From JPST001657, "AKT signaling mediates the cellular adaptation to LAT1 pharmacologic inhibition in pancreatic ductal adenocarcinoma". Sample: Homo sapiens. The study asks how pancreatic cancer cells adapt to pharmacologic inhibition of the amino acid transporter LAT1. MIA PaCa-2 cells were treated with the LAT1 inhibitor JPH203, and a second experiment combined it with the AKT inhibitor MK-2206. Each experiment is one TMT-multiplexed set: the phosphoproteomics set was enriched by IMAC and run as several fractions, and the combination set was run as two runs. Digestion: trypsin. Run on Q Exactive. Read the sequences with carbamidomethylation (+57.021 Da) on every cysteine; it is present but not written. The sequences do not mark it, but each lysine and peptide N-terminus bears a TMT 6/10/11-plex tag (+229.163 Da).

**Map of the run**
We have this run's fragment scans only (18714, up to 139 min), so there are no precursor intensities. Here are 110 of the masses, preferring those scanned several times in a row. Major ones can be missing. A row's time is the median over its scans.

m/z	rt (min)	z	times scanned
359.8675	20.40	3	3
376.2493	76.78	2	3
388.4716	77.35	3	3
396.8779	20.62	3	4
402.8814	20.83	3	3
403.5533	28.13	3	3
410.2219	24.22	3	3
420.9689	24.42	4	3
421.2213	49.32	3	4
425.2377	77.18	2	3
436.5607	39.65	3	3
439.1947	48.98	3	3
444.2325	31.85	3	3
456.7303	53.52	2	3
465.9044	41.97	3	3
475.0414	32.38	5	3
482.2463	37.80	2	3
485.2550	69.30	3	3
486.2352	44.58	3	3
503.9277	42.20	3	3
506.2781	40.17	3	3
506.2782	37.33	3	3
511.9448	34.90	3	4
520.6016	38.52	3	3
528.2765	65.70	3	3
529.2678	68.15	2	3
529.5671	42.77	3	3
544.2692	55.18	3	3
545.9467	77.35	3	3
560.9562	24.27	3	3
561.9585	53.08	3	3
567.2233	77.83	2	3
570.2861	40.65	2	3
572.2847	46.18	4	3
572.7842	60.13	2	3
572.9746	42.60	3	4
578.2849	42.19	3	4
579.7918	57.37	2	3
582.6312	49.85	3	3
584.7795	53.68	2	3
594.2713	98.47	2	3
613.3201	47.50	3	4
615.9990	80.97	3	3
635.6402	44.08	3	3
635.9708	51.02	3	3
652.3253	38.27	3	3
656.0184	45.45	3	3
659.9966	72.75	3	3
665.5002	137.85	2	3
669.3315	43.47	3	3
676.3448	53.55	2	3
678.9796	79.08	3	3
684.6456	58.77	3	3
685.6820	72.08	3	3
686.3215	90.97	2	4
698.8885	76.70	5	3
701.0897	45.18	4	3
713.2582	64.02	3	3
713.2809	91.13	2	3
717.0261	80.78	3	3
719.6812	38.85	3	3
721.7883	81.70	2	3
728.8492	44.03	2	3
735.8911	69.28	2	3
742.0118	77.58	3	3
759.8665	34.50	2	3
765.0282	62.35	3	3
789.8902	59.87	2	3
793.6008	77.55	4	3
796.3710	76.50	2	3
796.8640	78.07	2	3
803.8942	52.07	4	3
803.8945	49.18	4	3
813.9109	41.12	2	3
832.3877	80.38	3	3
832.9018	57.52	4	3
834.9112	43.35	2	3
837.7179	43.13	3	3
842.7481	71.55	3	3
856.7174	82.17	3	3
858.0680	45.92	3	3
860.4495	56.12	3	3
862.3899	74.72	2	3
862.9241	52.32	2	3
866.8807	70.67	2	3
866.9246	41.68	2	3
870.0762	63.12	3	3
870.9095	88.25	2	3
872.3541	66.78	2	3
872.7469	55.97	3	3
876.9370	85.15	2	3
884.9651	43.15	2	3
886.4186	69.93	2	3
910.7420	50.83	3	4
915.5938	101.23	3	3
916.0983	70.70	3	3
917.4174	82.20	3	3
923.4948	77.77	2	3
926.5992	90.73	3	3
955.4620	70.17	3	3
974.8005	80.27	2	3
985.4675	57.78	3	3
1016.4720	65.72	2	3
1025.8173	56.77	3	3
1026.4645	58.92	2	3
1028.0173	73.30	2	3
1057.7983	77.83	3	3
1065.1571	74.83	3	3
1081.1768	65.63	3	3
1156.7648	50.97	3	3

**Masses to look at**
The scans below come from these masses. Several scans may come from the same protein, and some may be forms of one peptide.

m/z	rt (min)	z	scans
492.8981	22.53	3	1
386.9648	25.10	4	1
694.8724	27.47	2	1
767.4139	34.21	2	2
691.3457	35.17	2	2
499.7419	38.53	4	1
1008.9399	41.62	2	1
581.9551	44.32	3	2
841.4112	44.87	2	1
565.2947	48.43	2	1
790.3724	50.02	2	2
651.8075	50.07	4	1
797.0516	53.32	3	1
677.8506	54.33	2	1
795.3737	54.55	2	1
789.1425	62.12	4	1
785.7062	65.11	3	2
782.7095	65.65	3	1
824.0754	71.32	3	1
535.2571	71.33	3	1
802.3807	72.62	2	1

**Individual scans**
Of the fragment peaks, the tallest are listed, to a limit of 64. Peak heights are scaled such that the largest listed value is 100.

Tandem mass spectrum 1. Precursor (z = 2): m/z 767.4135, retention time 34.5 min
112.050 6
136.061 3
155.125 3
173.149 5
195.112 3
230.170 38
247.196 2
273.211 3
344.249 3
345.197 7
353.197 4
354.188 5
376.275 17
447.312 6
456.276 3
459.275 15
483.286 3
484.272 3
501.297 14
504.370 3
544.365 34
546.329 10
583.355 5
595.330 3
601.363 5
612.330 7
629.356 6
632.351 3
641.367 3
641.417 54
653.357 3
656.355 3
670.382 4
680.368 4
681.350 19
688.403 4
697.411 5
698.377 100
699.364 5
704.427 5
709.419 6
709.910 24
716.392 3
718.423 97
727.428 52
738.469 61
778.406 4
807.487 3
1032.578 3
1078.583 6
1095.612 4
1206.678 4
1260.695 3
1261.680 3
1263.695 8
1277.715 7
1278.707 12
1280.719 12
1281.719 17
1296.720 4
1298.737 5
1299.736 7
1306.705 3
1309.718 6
Proposed sequence: DRQS(+79.97)PPPAK (0.99)
Fragment annotation:
y1	376.275
y2	447.312
y3	544.365
y4	641.417
y5	738.469
b1	345.197
b2	501.297
b3	629.356
y6-H3PO4	807.487
y8-H3PO4 2+	546.329
b2-H2O	483.286
b2-NH3	484.272
b3-NH3	612.330
b4-H3PO4	698.377
a3	601.363
parent-H3PO4 2+	718.423
internal-PP	195.112
tag ion	230.170

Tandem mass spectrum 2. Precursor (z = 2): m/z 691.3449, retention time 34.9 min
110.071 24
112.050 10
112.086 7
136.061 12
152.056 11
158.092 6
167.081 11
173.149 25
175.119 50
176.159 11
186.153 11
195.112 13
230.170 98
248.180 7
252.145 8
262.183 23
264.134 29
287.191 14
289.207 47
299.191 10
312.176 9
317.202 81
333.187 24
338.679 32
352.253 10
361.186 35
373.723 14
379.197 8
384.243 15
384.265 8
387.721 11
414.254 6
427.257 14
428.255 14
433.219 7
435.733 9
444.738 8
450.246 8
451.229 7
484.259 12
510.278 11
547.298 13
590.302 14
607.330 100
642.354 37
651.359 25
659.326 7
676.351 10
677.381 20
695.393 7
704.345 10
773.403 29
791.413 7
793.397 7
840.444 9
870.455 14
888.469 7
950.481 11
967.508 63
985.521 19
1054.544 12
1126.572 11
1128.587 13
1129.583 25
Proposed sequence: SPPPS(+79.97)PPTHR (0.99)
Fragment annotation:
y1	175.119
y2	312.176
y4	510.278
y5	607.330
b1	317.202
b2	414.254
y1-NH3	158.092
y5-NH3	590.302
y6-H3PO4	676.351
y6-H3PO4 2+	338.679
y7-H3PO4	773.403
y8-H3PO4	870.455
y8-H3PO4 2+	435.733
y9-H3PO4	967.508
y9-H3PO4 2+	484.259
b5-H3PO4	677.381
a1	289.207
parent-H3PO4 2+	642.354
internal-PP	195.112
internal-PPTH	433.219
Imm-H	110.071
Imm-R-NH3	112.086
tag ion	230.170

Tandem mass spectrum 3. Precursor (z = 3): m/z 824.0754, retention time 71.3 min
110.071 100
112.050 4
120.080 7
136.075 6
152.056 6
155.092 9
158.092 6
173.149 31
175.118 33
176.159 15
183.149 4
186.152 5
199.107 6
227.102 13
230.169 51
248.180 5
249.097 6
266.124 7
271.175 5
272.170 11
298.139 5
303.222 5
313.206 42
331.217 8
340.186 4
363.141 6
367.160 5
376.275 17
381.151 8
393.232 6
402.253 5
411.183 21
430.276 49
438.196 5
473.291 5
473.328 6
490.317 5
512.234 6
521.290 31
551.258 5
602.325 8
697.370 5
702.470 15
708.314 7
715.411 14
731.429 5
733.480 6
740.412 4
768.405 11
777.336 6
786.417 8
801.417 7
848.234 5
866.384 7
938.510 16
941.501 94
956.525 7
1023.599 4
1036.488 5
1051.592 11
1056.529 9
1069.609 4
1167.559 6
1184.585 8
Proposed sequence: T(+79.97)PEASAIGLHQDPELGDAALR (0.99)
Fragment annotation:
y1	175.118
y4	430.276
y6	602.325
y7	715.411
y9	941.501
y10	1056.529
y11	1184.585
b1	411.183
b4	708.314
b6	866.384
b8	1036.488
y1-NH3	158.092
y2-NH3	271.175
y11-NH3	1167.559
b5-H3PO4	697.370
b5-H2O	777.336
b6-H3PO4	768.405
b8-H3PO4	938.510
b9-H3PO4	1051.592
internal-PE-CO	199.107
internal-PE	227.102
internal-HQ	266.124
internal-PEA	298.139
internal-PEL	340.186
internal-HQD	381.151
internal-PELGD	512.234
Imm-H	110.071
tag ion	230.169

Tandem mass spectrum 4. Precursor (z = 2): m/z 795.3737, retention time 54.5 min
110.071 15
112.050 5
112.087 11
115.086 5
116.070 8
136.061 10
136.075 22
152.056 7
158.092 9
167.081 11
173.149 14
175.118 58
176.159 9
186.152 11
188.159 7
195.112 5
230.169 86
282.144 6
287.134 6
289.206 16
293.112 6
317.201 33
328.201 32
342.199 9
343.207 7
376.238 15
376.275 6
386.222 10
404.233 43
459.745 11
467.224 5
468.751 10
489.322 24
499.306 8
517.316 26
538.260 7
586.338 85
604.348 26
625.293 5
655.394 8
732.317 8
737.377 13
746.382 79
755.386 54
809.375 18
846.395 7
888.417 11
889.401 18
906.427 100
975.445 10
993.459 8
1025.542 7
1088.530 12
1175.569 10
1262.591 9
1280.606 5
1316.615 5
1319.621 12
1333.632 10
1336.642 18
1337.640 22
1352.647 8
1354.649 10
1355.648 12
Proposed sequence: SSLS(+79.97)PPSSAYER (0.99)
Fragment annotation:
y1	175.118
y3	467.224
y4	538.260
y5	625.293
y7	809.375
y8	906.427
b1	317.201
b2	404.233
b3	517.316
y1-NH3	158.092
y2-NH3	287.134
y8-H2O	888.417
y8-NH3	889.401
y9-H3PO4	975.445
y10-H3PO4	1088.530
y11-H3PO4	1175.569
b2-H2O	386.222
b3-H2O	499.306
b4-H3PO4	586.338
b9-H3PO4	1025.542
a1	289.206
a2	376.238
a3	489.322
parent-H3PO4 2+	746.382
internal-PP	195.112
internal-PPS	282.144
internal-YE	293.112
Imm-R-NH3	112.087
Imm-Y	136.075
tag ion	230.169

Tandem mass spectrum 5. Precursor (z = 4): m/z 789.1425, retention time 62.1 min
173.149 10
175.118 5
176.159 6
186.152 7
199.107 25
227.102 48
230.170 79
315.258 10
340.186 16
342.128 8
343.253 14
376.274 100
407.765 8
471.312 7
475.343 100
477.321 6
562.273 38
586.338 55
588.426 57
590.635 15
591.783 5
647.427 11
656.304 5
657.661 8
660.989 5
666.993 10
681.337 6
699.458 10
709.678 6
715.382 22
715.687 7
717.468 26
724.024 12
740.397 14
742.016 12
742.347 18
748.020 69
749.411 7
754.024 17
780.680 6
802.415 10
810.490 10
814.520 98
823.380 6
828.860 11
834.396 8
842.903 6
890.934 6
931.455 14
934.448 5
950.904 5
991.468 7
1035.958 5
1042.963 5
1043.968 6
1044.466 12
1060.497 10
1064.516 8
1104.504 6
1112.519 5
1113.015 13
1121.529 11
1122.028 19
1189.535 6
Proposed sequence: LGADESEEEGRRGS(+79.97)LSNAGDPEIVK (0.80); alternatively LGADESEEEGRRGSLS(+79.97)NAGDPEIVK (0.15)
The peaks do not settle the modification site.
Fragment annotation, taking the likeliest candidate:
y1	376.274
y2	475.343
y3	588.426
y4	717.468
y5	814.520
y5 2+	407.765
b1	343.253
b3	471.312
b4	586.338
b5	715.382
b6	802.415
b7	931.455
b8	1060.497
b9	1189.535
b20 3+	780.680
y4-H2O	699.458
y13-H3PO4 2+	749.411
b14-H3PO4 2+	842.903
b20-H3PO4 2+	1121.529
a1	315.258
internal-PE-CO	199.107
internal-PE	227.102
internal-PEI	340.186
internal-DPE	342.128
tag ion	230.170
b20-H3PO4 2+ 13C	1122.028

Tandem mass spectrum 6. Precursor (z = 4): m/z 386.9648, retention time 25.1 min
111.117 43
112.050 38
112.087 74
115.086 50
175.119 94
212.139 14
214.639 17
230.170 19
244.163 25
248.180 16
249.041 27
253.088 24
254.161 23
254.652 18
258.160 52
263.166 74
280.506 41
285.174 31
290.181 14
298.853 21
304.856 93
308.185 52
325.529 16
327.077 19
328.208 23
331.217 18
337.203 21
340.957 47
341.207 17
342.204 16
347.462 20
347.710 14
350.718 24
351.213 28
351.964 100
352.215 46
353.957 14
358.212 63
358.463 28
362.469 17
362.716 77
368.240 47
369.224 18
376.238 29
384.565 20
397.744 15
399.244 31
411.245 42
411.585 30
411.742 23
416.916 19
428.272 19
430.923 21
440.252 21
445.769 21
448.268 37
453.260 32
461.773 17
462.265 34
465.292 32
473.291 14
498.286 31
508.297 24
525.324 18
Proposed sequence: ERPART(+79.97)PPRR (0.99)
Fragment annotation:
y1	175.119
y2	331.217
y3	428.272
y3 2+	214.639
y4	525.324
y4 2+	263.166
b2 2+	258.160
b4 2+	342.204
b5 3+	280.506
y3-NH3	411.245
y4-NH3	508.297
y4-NH3 2+	254.652
b2-NH3	498.286
b5-NH3 2+	411.742
b6-H3PO4 2+	461.773
parent-H3PO4 4+	362.469
internal-PPR	351.213
Imm-R-NH3	112.087
tag ion	230.170

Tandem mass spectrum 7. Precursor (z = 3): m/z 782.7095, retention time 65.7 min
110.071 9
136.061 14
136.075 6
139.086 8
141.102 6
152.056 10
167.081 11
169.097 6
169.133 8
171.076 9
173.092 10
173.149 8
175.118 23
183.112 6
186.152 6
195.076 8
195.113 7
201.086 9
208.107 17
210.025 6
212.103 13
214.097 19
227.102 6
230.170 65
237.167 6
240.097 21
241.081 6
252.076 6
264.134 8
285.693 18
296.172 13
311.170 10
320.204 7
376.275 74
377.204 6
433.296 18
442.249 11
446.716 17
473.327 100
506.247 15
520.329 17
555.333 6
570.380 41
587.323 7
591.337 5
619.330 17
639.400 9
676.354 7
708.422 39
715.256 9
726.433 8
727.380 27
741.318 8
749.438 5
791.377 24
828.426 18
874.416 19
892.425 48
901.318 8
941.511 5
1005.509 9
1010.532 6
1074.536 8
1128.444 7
Proposed sequence: M(+15.99)EIGDTLSTAEESS(+79.97)PPK (0.95)
Fragment annotation:
y1	376.275
y2	473.327
y2 2+	237.167
y3	570.380
y3 2+	285.693
b1	377.204
b2	506.247
b3	619.330
b4	676.354
b5	791.377
b6	892.425
b7	1005.509
y4-H3PO4	639.400
y4-H3PO4 2+	320.204
y5-H3PO4	726.433
b2-CH4SO	442.249
b3-CH4SO	555.333
b5-CH4SO	727.380
b6-CH4SO	828.426
b6-H2O	874.416
b7-CH4SO	941.511
b8-H2O	1074.536
a3	591.337
internal-TA	173.092
internal-PP	195.113
internal-AE	201.086
tag ion	230.170

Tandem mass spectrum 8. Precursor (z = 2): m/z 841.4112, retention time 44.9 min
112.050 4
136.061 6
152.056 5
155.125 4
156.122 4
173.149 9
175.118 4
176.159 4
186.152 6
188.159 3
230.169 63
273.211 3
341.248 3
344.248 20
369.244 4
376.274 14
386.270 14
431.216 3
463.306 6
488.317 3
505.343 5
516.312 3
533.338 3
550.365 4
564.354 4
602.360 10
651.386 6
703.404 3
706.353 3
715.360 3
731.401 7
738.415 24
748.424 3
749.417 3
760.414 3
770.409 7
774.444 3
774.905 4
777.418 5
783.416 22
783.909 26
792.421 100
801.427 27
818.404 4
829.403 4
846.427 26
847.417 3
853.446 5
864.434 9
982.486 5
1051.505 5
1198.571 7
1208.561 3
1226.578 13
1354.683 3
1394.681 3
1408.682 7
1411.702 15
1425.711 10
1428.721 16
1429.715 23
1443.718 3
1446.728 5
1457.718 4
Proposed sequence: RFS(+79.97)EDSSTSK (0.98)
Fragment annotation:
y1	376.274
y2	463.306
y3	564.354
y4	651.386
y5	738.415
y6	853.446
y7	982.486
b1	386.270
b2	533.338
y8-H3PO4	1051.505
y9-H3PO4	1198.571
b2-NH3	516.312
b3-H3PO4	602.360
b4-H3PO4	731.401
b5-H3PO4	846.427
b9-H3PO4	1208.561
a2	505.343
parent-H3PO4 2+	792.421
tag ion	230.169

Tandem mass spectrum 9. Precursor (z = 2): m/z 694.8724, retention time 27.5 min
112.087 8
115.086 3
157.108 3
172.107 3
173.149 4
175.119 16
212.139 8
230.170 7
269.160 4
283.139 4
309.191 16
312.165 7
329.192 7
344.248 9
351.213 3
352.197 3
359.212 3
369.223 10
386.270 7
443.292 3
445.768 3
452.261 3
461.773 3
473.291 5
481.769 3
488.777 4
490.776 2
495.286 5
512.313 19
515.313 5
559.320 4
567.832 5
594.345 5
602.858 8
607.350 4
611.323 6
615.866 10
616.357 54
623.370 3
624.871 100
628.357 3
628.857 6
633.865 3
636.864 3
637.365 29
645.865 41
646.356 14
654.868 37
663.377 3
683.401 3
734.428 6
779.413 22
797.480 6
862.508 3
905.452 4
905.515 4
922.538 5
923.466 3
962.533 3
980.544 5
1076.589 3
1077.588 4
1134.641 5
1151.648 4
Proposed sequence: ERPART(+79.97)PPR (0.90)
Fragment annotation:
y1	175.119
y3	369.223
b1	359.212
b2	515.313
b4	683.401
y1-H2O	157.108
y3-H2O	351.213
y3-NH3	352.197
y4-H3PO4	452.261
b6-H3PO4	922.538
b6-H3PO4 2+	461.773
Imm-R-NH3	112.087
tag ion	230.170

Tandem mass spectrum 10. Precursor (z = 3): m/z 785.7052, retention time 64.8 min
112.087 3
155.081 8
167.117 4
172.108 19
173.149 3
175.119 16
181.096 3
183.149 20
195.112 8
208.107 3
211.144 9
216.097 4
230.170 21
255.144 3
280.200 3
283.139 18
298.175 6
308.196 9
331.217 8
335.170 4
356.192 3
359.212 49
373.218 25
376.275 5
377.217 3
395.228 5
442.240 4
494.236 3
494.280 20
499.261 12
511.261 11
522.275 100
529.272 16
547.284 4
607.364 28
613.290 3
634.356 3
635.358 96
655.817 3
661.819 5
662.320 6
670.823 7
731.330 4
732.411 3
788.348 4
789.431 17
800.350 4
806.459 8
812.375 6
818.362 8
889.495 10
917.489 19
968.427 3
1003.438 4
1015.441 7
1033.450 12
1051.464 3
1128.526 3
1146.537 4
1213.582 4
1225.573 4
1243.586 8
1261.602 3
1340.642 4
Proposed sequence: EYIPGQPPLSQSS(+79.97)DSSPTR (0.45); alternatively EYIPGQPPLSQSSDSS(+79.97)PTR (0.40); alternatively EYIPGQPPLSQS(+79.97)SDSSPTR (0.10)
The peaks do not settle the modification site.
Fragment annotation, taking the likeliest candidate:
y1	175.119
y3	373.218
y5	547.284
b1	359.212
b2	522.275
b3	635.358
b4	732.411
b5	789.431
b6	917.489
y3-NH3	356.192
y4-H2O	442.240
y5-H2O	529.272
y7-H3PO4	731.330
y8-H3PO4	818.362
y10-H3PO4	1033.450
y11-H3PO4	1146.537
y12-H3PO4	1243.586
y13-H3PO4	1340.642
y13-H3PO4 2+	670.823
a1	331.217
a2	494.280
a3	607.364
a6	889.495
internal-PG	155.081
internal-PP-CO	167.117
internal-IP-CO	183.149
internal-PP	195.112
internal-IP	211.144
internal-SQ	216.097
internal-PGQ	283.139
internal-PLS	298.175
internal-PPL	308.196
internal-PPLS	395.228
Imm-R-NH3	112.087
tag ion	230.170

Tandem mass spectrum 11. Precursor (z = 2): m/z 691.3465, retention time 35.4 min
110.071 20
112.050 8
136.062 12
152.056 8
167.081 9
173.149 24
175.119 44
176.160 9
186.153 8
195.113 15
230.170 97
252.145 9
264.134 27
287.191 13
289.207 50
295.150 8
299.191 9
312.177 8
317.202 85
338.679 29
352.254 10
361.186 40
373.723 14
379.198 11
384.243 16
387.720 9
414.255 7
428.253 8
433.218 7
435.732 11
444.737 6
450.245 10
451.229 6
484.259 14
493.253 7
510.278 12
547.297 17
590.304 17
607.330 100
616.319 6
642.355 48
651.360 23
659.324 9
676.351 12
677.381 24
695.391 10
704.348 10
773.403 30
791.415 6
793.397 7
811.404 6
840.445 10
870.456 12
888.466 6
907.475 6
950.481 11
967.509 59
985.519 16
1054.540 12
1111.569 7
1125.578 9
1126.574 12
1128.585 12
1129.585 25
Same precursor as scan 2. Shared peaks include that scan's b1, b2, y1, y2, y4 and y5.
Proposed sequence: SPPPS(+79.97)PPTHR (0.99)
Fragment annotation:
y1	175.119
y2	312.177
y4	510.278
y5	607.330
b1	317.202
b2	414.255
y2-NH3	295.150
y4-NH3	493.253
y5-NH3	590.304
y6-H3PO4	676.351
y6-H3PO4 2+	338.679
y7-H3PO4	773.403
y8-H3PO4	870.456
y8-H3PO4 2+	435.732
y9-H3PO4	967.509
y9-H3PO4 2+	484.259
b5-H3PO4	677.381
a1	289.207
parent-H3PO4 2+	642.355
internal-PP	195.113
internal-PPTH	433.218
Imm-H	110.071
tag ion	230.170

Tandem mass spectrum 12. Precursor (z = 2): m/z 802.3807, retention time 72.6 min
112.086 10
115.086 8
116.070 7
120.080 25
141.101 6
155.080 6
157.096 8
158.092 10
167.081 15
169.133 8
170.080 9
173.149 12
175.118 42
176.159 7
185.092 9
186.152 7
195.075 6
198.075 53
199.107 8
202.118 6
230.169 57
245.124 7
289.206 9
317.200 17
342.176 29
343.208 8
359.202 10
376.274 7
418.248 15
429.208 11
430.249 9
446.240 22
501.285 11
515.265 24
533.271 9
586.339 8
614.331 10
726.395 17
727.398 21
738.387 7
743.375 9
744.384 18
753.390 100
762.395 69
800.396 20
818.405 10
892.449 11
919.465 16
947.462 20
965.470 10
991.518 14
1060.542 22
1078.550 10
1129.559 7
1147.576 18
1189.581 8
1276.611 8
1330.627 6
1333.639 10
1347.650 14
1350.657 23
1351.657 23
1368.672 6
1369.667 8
Proposed sequence: SES(+79.97)VEGFLSPSR (0.80); alternatively SESVEGFLS(+79.97)PSR (0.15)
The peaks do not settle the modification site.
Fragment annotation, taking the likeliest candidate:
y1	175.118
y3	359.202
y8	892.449
y9	991.518
b1	317.200
b2	446.240
y1-NH3	158.092
y2-NH3	245.124
y3-NH3	342.176
y4-NH3	429.208
y11-H3PO4	1189.581
b3-H3PO4	515.265
b4-H3PO4	614.331
b5-H3PO4	743.375
b6-H3PO4	800.396
b7-H3PO4	947.462
b8-H3PO4	1060.542
b9-H3PO4	1147.576
a1	289.206
a2	418.248
parent-H3PO4 2+	753.390
internal-SP-CO	157.096
internal-SP-H2O	167.081
internal-SP	185.092
Imm-R-NH3	112.086
Imm-F	120.080
tag ion	230.169

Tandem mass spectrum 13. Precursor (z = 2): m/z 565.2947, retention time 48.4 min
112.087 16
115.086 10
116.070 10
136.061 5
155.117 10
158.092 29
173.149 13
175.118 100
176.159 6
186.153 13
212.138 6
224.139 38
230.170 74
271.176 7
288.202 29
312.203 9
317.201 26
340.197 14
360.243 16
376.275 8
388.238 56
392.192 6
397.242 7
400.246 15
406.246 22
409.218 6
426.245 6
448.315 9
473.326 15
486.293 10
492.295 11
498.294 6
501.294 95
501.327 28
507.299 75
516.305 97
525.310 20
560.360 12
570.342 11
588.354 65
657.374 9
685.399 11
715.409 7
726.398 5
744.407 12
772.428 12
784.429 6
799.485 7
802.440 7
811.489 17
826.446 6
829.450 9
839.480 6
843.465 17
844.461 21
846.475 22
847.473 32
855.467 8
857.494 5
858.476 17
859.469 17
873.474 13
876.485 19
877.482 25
Proposed sequence: SALSSS(+79.97)LR (0.65); alternatively SALS(+79.97)SSLR (0.20); alternatively SALSS(+79.97)SLR (0.15)
The peaks do not settle the modification site.
Fragment annotation, taking the likeliest candidate:
y1	175.118
y2	288.202
b1	317.201
b2	388.238
b3	501.327
b4	588.354
y1-NH3	158.092
y2-NH3	271.176
y7-H3PO4	715.409
b4-H2O	570.342
b5-H2O	657.374
b6-H3PO4	744.407
b7-H3PO4	857.494
a2	360.243
a3	473.326
a4	560.360
parent-H3PO4 2+	516.305
Imm-R-NH3	112.087
tag ion	230.170

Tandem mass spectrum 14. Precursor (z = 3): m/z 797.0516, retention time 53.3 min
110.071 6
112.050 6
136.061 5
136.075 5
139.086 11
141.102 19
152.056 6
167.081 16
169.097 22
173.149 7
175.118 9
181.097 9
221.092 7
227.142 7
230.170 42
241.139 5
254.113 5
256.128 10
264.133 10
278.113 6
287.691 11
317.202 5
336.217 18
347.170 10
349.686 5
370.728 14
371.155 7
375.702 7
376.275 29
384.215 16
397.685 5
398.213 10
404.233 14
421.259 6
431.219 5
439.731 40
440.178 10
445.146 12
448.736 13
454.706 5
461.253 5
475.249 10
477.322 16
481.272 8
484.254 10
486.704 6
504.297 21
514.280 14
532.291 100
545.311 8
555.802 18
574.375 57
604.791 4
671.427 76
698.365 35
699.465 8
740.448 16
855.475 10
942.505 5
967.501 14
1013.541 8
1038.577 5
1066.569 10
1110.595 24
Proposed sequence: SFTRARDY(+79.97)DAM(+15.99)GSQTK isolated at M+1 (0.35); alternatively SFTRARDYDAM(+15.99)GS(+79.97)QTK isolated at M+1 (0.15)
The peaks do not settle the modification site.
Fragment annotation, taking the likeliest candidate:
y1	376.275
y2	477.322
y6 2+	448.736
y7	967.501
y7 2+	484.254
b1	317.202
b7 2+	532.291
y6-H2O 2+	439.731
y7-H2O 2+	475.249
Imm-Y	136.075
tag ion	230.170

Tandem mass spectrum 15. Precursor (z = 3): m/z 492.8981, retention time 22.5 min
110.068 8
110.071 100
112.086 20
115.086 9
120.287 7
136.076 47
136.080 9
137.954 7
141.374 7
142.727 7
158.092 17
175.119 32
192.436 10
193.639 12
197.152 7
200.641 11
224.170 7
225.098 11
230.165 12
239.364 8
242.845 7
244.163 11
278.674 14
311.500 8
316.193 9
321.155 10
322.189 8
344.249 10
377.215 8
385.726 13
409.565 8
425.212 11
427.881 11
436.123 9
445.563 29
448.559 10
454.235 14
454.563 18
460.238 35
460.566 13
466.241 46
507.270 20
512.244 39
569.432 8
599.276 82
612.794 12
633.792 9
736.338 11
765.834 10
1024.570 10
Proposed sequence: RTS(+79.97)SHSSSYR (0.75); alternatively RT(+79.97)SSHSSSYR (0.15); alternatively RTSS(+79.97)HSSSYR (0.10)
The peaks do not settle the modification site.
Fragment annotation, taking the likeliest candidate:
y1	175.119
y3	425.212
y4	512.244
y5	599.276
y6	736.338
b1 2+	193.639
b2 2+	244.163
y1-NH3	158.092
y2-NH3	321.155
b3-H3PO4 2+	278.674
b4-H3PO4 2+	322.189
parent-H3PO4 3+	460.238
internal-SH	225.098
Imm-H	110.071
Imm-R-NH3	112.086
Imm-Y	136.076

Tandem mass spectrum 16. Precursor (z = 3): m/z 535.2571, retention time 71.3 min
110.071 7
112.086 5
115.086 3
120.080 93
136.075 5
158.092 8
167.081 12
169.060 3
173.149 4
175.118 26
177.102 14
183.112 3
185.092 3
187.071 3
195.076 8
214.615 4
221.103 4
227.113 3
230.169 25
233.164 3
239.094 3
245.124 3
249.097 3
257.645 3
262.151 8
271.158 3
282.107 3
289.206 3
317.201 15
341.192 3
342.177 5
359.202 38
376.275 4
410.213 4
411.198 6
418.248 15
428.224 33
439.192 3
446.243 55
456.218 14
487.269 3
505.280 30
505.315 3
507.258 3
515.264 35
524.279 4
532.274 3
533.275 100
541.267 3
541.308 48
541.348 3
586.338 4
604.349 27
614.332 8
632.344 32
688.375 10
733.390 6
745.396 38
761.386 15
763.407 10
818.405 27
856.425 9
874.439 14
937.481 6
Proposed sequence: SESVEGFLS(+79.97)PSR (0.99)
Fragment annotation:
y1	175.118
y2	262.151
y3	359.202
b1	317.201
b2	446.243
b3	533.275
b4	632.344
b5	761.386
b6	818.405
y1-NH3	158.092
y2-NH3	245.124
y3-H2O	341.192
y3-NH3	342.177
y4-H3PO4	428.224
y4-H3PO4 2+	214.615
y5-H3PO4	541.308
y5-H3PO4 2+	271.158
y6-H3PO4	688.375
y7-H3PO4	745.396
y8-H3PO4	874.439
b3-H2O	515.264
b4-H2O	614.332
a1	289.206
a2	418.248
a3	505.280
a4	604.349
a5	733.390
internal-PS-H2O	167.081
internal-EG-H2O	169.060
internal-PS	185.092
internal-EG	187.071
Imm-R-NH3	112.086
Imm-F	120.080
tag ion	230.169

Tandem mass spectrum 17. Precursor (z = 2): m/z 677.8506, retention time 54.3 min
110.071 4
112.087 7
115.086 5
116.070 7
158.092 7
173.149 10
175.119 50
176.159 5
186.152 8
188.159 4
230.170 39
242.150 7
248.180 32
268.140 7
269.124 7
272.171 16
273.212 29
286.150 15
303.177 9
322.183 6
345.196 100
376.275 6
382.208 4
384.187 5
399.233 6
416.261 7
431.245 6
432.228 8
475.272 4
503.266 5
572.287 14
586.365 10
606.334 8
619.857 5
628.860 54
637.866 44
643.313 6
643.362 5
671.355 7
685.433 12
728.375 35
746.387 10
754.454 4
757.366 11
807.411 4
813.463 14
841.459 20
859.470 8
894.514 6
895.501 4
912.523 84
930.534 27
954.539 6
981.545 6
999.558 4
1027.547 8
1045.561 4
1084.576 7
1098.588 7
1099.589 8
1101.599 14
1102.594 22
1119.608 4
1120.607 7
Proposed sequence: DSLS(+79.97)QVLQR (0.70)
Fragment annotation:
y1	175.119
y2	303.177
y3	416.261
b1	345.196
b2	432.228
y1-NH3	158.092
y2-NH3	286.150
y3-NH3	399.233
y8-H3PO4	912.523
b6-H3PO4	841.459
b7-H3PO4	954.539
parent-H3PO4 2+	628.860
internal-LQ	242.150
Imm-R-NH3	112.087
tag ion	230.170

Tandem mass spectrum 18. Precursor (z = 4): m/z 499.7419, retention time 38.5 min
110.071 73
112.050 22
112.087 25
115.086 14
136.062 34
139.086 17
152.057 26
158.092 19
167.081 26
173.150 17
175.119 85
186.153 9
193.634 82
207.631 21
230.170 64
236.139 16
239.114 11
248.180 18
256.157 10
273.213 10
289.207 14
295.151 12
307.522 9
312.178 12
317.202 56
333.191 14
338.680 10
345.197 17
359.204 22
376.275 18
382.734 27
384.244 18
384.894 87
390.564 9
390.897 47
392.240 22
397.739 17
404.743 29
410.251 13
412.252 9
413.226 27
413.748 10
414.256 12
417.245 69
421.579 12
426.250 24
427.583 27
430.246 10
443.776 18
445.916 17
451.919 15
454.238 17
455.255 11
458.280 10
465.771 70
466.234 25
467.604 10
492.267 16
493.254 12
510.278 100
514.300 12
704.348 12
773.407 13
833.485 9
Compared with scan 11, the neutral mass is about 614.26 Da heavier. The peaks in common include scan 11's b1, b2, y1, y2 and y4.
Proposed sequence: SPPPRS(+79.97)PPPS(+79.97)PPTHR (0.99)
Fragment annotation:
y1	175.119
y2	312.178
y3	413.226
y4	510.278
b1	317.202
b2	414.256
b5 2+	382.734
b6 2+	466.234
y1-NH3	158.092
y2-NH3	295.151
y4-H2O	492.267
y4-NH3	493.254
y6-H3PO4 2+	338.680
y7-H3PO4	773.407
b6-H3PO4	833.485
b6-H3PO4 2+	417.245
b7-H3PO4 2+	465.771
b8-H3PO4 2+	514.300
a1	289.207
internal-TH	239.114
Imm-H	110.071
Imm-R-NH3	112.087
tag ion	230.170

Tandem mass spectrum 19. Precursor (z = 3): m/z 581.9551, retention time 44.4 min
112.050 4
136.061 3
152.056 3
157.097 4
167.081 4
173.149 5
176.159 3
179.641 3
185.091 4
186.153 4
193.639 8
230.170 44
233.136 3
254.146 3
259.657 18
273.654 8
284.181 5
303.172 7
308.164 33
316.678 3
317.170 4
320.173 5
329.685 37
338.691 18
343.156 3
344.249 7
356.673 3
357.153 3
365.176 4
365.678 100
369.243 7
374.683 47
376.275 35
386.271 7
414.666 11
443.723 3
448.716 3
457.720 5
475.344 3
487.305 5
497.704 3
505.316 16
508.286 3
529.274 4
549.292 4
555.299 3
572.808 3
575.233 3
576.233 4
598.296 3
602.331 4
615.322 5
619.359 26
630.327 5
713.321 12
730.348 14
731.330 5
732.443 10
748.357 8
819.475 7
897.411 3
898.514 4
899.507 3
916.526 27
Proposed sequence: RCS(+79.97)DPSLNEK (0.99)
Fragment annotation:
y1	376.275
y2	505.316
y3	619.359
y4	732.443
y5	819.475
y6	916.526
b1	386.271
b1 2+	193.639
b2 2+	273.654
b3 2+	357.153
b4 2+	414.666
y2-H2O	487.305
y3-NH3	602.331
y6-H2O	898.514
y6-NH3	899.507
b2-NH3	529.274
b3-H3PO4	615.322
b3-H3PO4 2+	308.164
b4-H3PO4	730.348
b4-H3PO4 2+	365.678
b6-H3PO4 2+	457.720
b6-H2O 2+	497.704
parent-H3PO4 3+	549.292
internal-PS-CO	157.097
internal-PS-H2O	167.081
internal-PS	185.091
tag ion	230.170

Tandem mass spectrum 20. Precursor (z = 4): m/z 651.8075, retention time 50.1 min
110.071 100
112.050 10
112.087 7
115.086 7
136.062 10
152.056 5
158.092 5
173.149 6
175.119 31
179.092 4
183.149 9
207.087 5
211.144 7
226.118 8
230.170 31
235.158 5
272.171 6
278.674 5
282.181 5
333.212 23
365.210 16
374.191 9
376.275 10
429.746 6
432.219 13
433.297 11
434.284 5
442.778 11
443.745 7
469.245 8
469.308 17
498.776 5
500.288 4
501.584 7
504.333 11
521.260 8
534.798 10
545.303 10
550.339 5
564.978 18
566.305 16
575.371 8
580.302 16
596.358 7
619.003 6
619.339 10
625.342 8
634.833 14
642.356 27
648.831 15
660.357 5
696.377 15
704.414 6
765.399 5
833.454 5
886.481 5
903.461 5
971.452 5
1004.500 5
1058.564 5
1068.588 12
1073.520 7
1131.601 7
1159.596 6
Proposed sequence: IREEELCHHS(+79.97)SSSTPLAADR (0.75); alternatively IREEELCHHSSSST(+79.97)PLAADR (0.10)
The peaks do not settle the modification site.
Fragment annotation, taking the likeliest candidate:
y1	175.119
y4	432.219
y5	545.303
y6	642.356
y10	1004.500
b5	886.481
b5 2+	443.745
b6 2+	500.288
b7	1159.596
b7 2+	580.302
b8 2+	648.831
y1-NH3	158.092
y11-H3PO4	1073.520
a7	1131.601
internal-PLA	282.181
Imm-H	110.071
Imm-R-NH3	112.087
tag ion	230.170

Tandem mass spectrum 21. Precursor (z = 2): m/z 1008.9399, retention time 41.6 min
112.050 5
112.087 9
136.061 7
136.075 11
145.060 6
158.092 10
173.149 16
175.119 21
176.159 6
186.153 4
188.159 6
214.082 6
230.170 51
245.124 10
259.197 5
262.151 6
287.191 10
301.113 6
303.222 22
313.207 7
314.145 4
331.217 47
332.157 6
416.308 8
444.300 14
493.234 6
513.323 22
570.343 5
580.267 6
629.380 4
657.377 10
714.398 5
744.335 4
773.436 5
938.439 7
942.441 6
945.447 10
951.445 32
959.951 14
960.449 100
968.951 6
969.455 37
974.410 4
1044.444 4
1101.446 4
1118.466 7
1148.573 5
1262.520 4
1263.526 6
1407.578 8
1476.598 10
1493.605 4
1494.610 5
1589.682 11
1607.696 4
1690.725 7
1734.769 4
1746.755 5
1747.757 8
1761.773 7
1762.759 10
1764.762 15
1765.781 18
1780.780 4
Proposed sequence: TLS(+79.97)GSGSGSGSSYSGSSSR (0.85); alternatively TLSGS(+79.97)GSGSGSSYSGSSSR (0.10)
The peaks do not settle the modification site.
Fragment annotation, taking the likeliest candidate:
y1	175.119
y2	262.151
y5	493.234
y6	580.267
y10	974.410
y12	1118.466
y14	1262.520
b1	331.217
b2	444.300
y1-NH3	158.092
y2-NH3	245.124
y3-NH3	332.157
y12-NH3	1101.446
b3-H3PO4	513.323
b4-H3PO4	570.343
b5-H3PO4	657.377
b6-H3PO4	714.398
a1	303.222
a2	416.308
parent-H3PO4 2+	959.951
Imm-R-NH3	112.087
Imm-Y	136.075
tag ion	230.170
y14 13C	1263.526

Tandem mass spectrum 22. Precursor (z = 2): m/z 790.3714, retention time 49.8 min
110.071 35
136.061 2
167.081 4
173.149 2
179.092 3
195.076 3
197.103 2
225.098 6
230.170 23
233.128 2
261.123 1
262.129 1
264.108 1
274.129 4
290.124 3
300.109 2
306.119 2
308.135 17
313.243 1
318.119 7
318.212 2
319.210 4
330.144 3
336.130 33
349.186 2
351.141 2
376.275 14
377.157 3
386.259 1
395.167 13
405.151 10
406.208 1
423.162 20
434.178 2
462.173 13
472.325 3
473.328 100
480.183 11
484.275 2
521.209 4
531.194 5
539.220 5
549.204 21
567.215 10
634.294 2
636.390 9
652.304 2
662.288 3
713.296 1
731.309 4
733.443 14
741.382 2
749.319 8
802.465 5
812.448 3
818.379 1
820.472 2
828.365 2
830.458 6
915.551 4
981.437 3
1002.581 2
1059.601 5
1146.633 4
Proposed sequence: no peptide assigned

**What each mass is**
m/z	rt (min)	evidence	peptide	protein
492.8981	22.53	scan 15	RTS(+79.97)SHSSSYR (site uncertain)	SETD2
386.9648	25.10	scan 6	ERPART(+79.97)PPRR	ZC3H18
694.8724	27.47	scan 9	ERPART(+79.97)PPR	ZC3H18
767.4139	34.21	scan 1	DRQS(+79.97)PPPAK	ZC3H18
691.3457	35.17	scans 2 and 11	SPPPS(+79.97)PPTHR	POM121
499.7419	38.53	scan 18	SPPPRS(+79.97)PPPS(+79.97)PPTHR	POM121
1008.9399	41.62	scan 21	TLS(+79.97)GSGSGSGSSYSGSSSR (site uncertain)	ZC3H18
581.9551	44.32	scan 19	RCS(+79.97)DPSLNEK	MTMR3
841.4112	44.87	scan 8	RFS(+79.97)EDSSTSK	NPAT
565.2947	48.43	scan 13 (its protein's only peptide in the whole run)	SALSSS(+79.97)LR (site uncertain)	IQSEC1 (rests on one peptide)
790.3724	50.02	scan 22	no label	-
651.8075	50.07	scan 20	IREEELCHHS(+79.97)SSSTPLAADR (site uncertain)	POM121
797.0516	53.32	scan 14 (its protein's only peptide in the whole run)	SFTRARDY(+79.97)DAM(+15.99)GSQTK isolated at M+1 (only a guess)	RUVBL2, if the peptide is right (rests on one peptide)
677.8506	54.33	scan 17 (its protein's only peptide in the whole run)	DSLS(+79.97)QVLQR (uncertain)	BLOC1S5, if the peptide is right (rests on one peptide)
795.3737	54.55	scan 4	SSLS(+79.97)PPSSAYER	SETD2
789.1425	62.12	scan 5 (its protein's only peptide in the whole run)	LGADESEEEGRRGS(+79.97)LSNAGDPEIVK (site uncertain)	NRDC (rests on one peptide)
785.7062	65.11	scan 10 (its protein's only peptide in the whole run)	EYIPGQPPLSQSS(+79.97)DSSPTR (site uncertain)	EPRS1 (rests on one peptide)
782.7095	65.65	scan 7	M(+15.99)EIGDTLSTAEESS(+79.97)PPK	SETD2
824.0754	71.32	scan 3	T(+79.97)PEASAIGLHQDPELGDAALR	MTMR3
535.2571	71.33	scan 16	SESVEGFLS(+79.97)PSR	CAMSAP2
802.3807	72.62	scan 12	SES(+79.97)VEGFLSPSR (site uncertain)	CAMSAP2

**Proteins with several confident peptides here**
- Scans 1, 6, 9 and 21: 4 peptides of Zinc finger CCCH domain-containing protein 18 (ZC3H18, Q86VM9). These scans cover residues 672-681, 683-701 and 839-847 of its 953 residues.
- Scans 2, 11, 18 and 20: 3 peptides of Nuclear envelope pore membrane protein POM 121 (POM121, Q96HA1). These scans cover residues 179-193 and 455-474 of its 1249 residues.
- Scans 3 and 19: 2 peptides of Phosphatidylinositol-3,5-bisphosphate 3-phosphatase MTMR3 (MTMR3, Q13615). These scans cover residues 631-640 and 731-751 of its 1198 residues.
- Scans 4, 7 and 15: 3 peptides of Histone-lysine N-methyltransferase SETD2 (SETD2, Q9BYW2). These scans cover residues 118-134, 472-481 and 2079-2090 of its 2564 residues.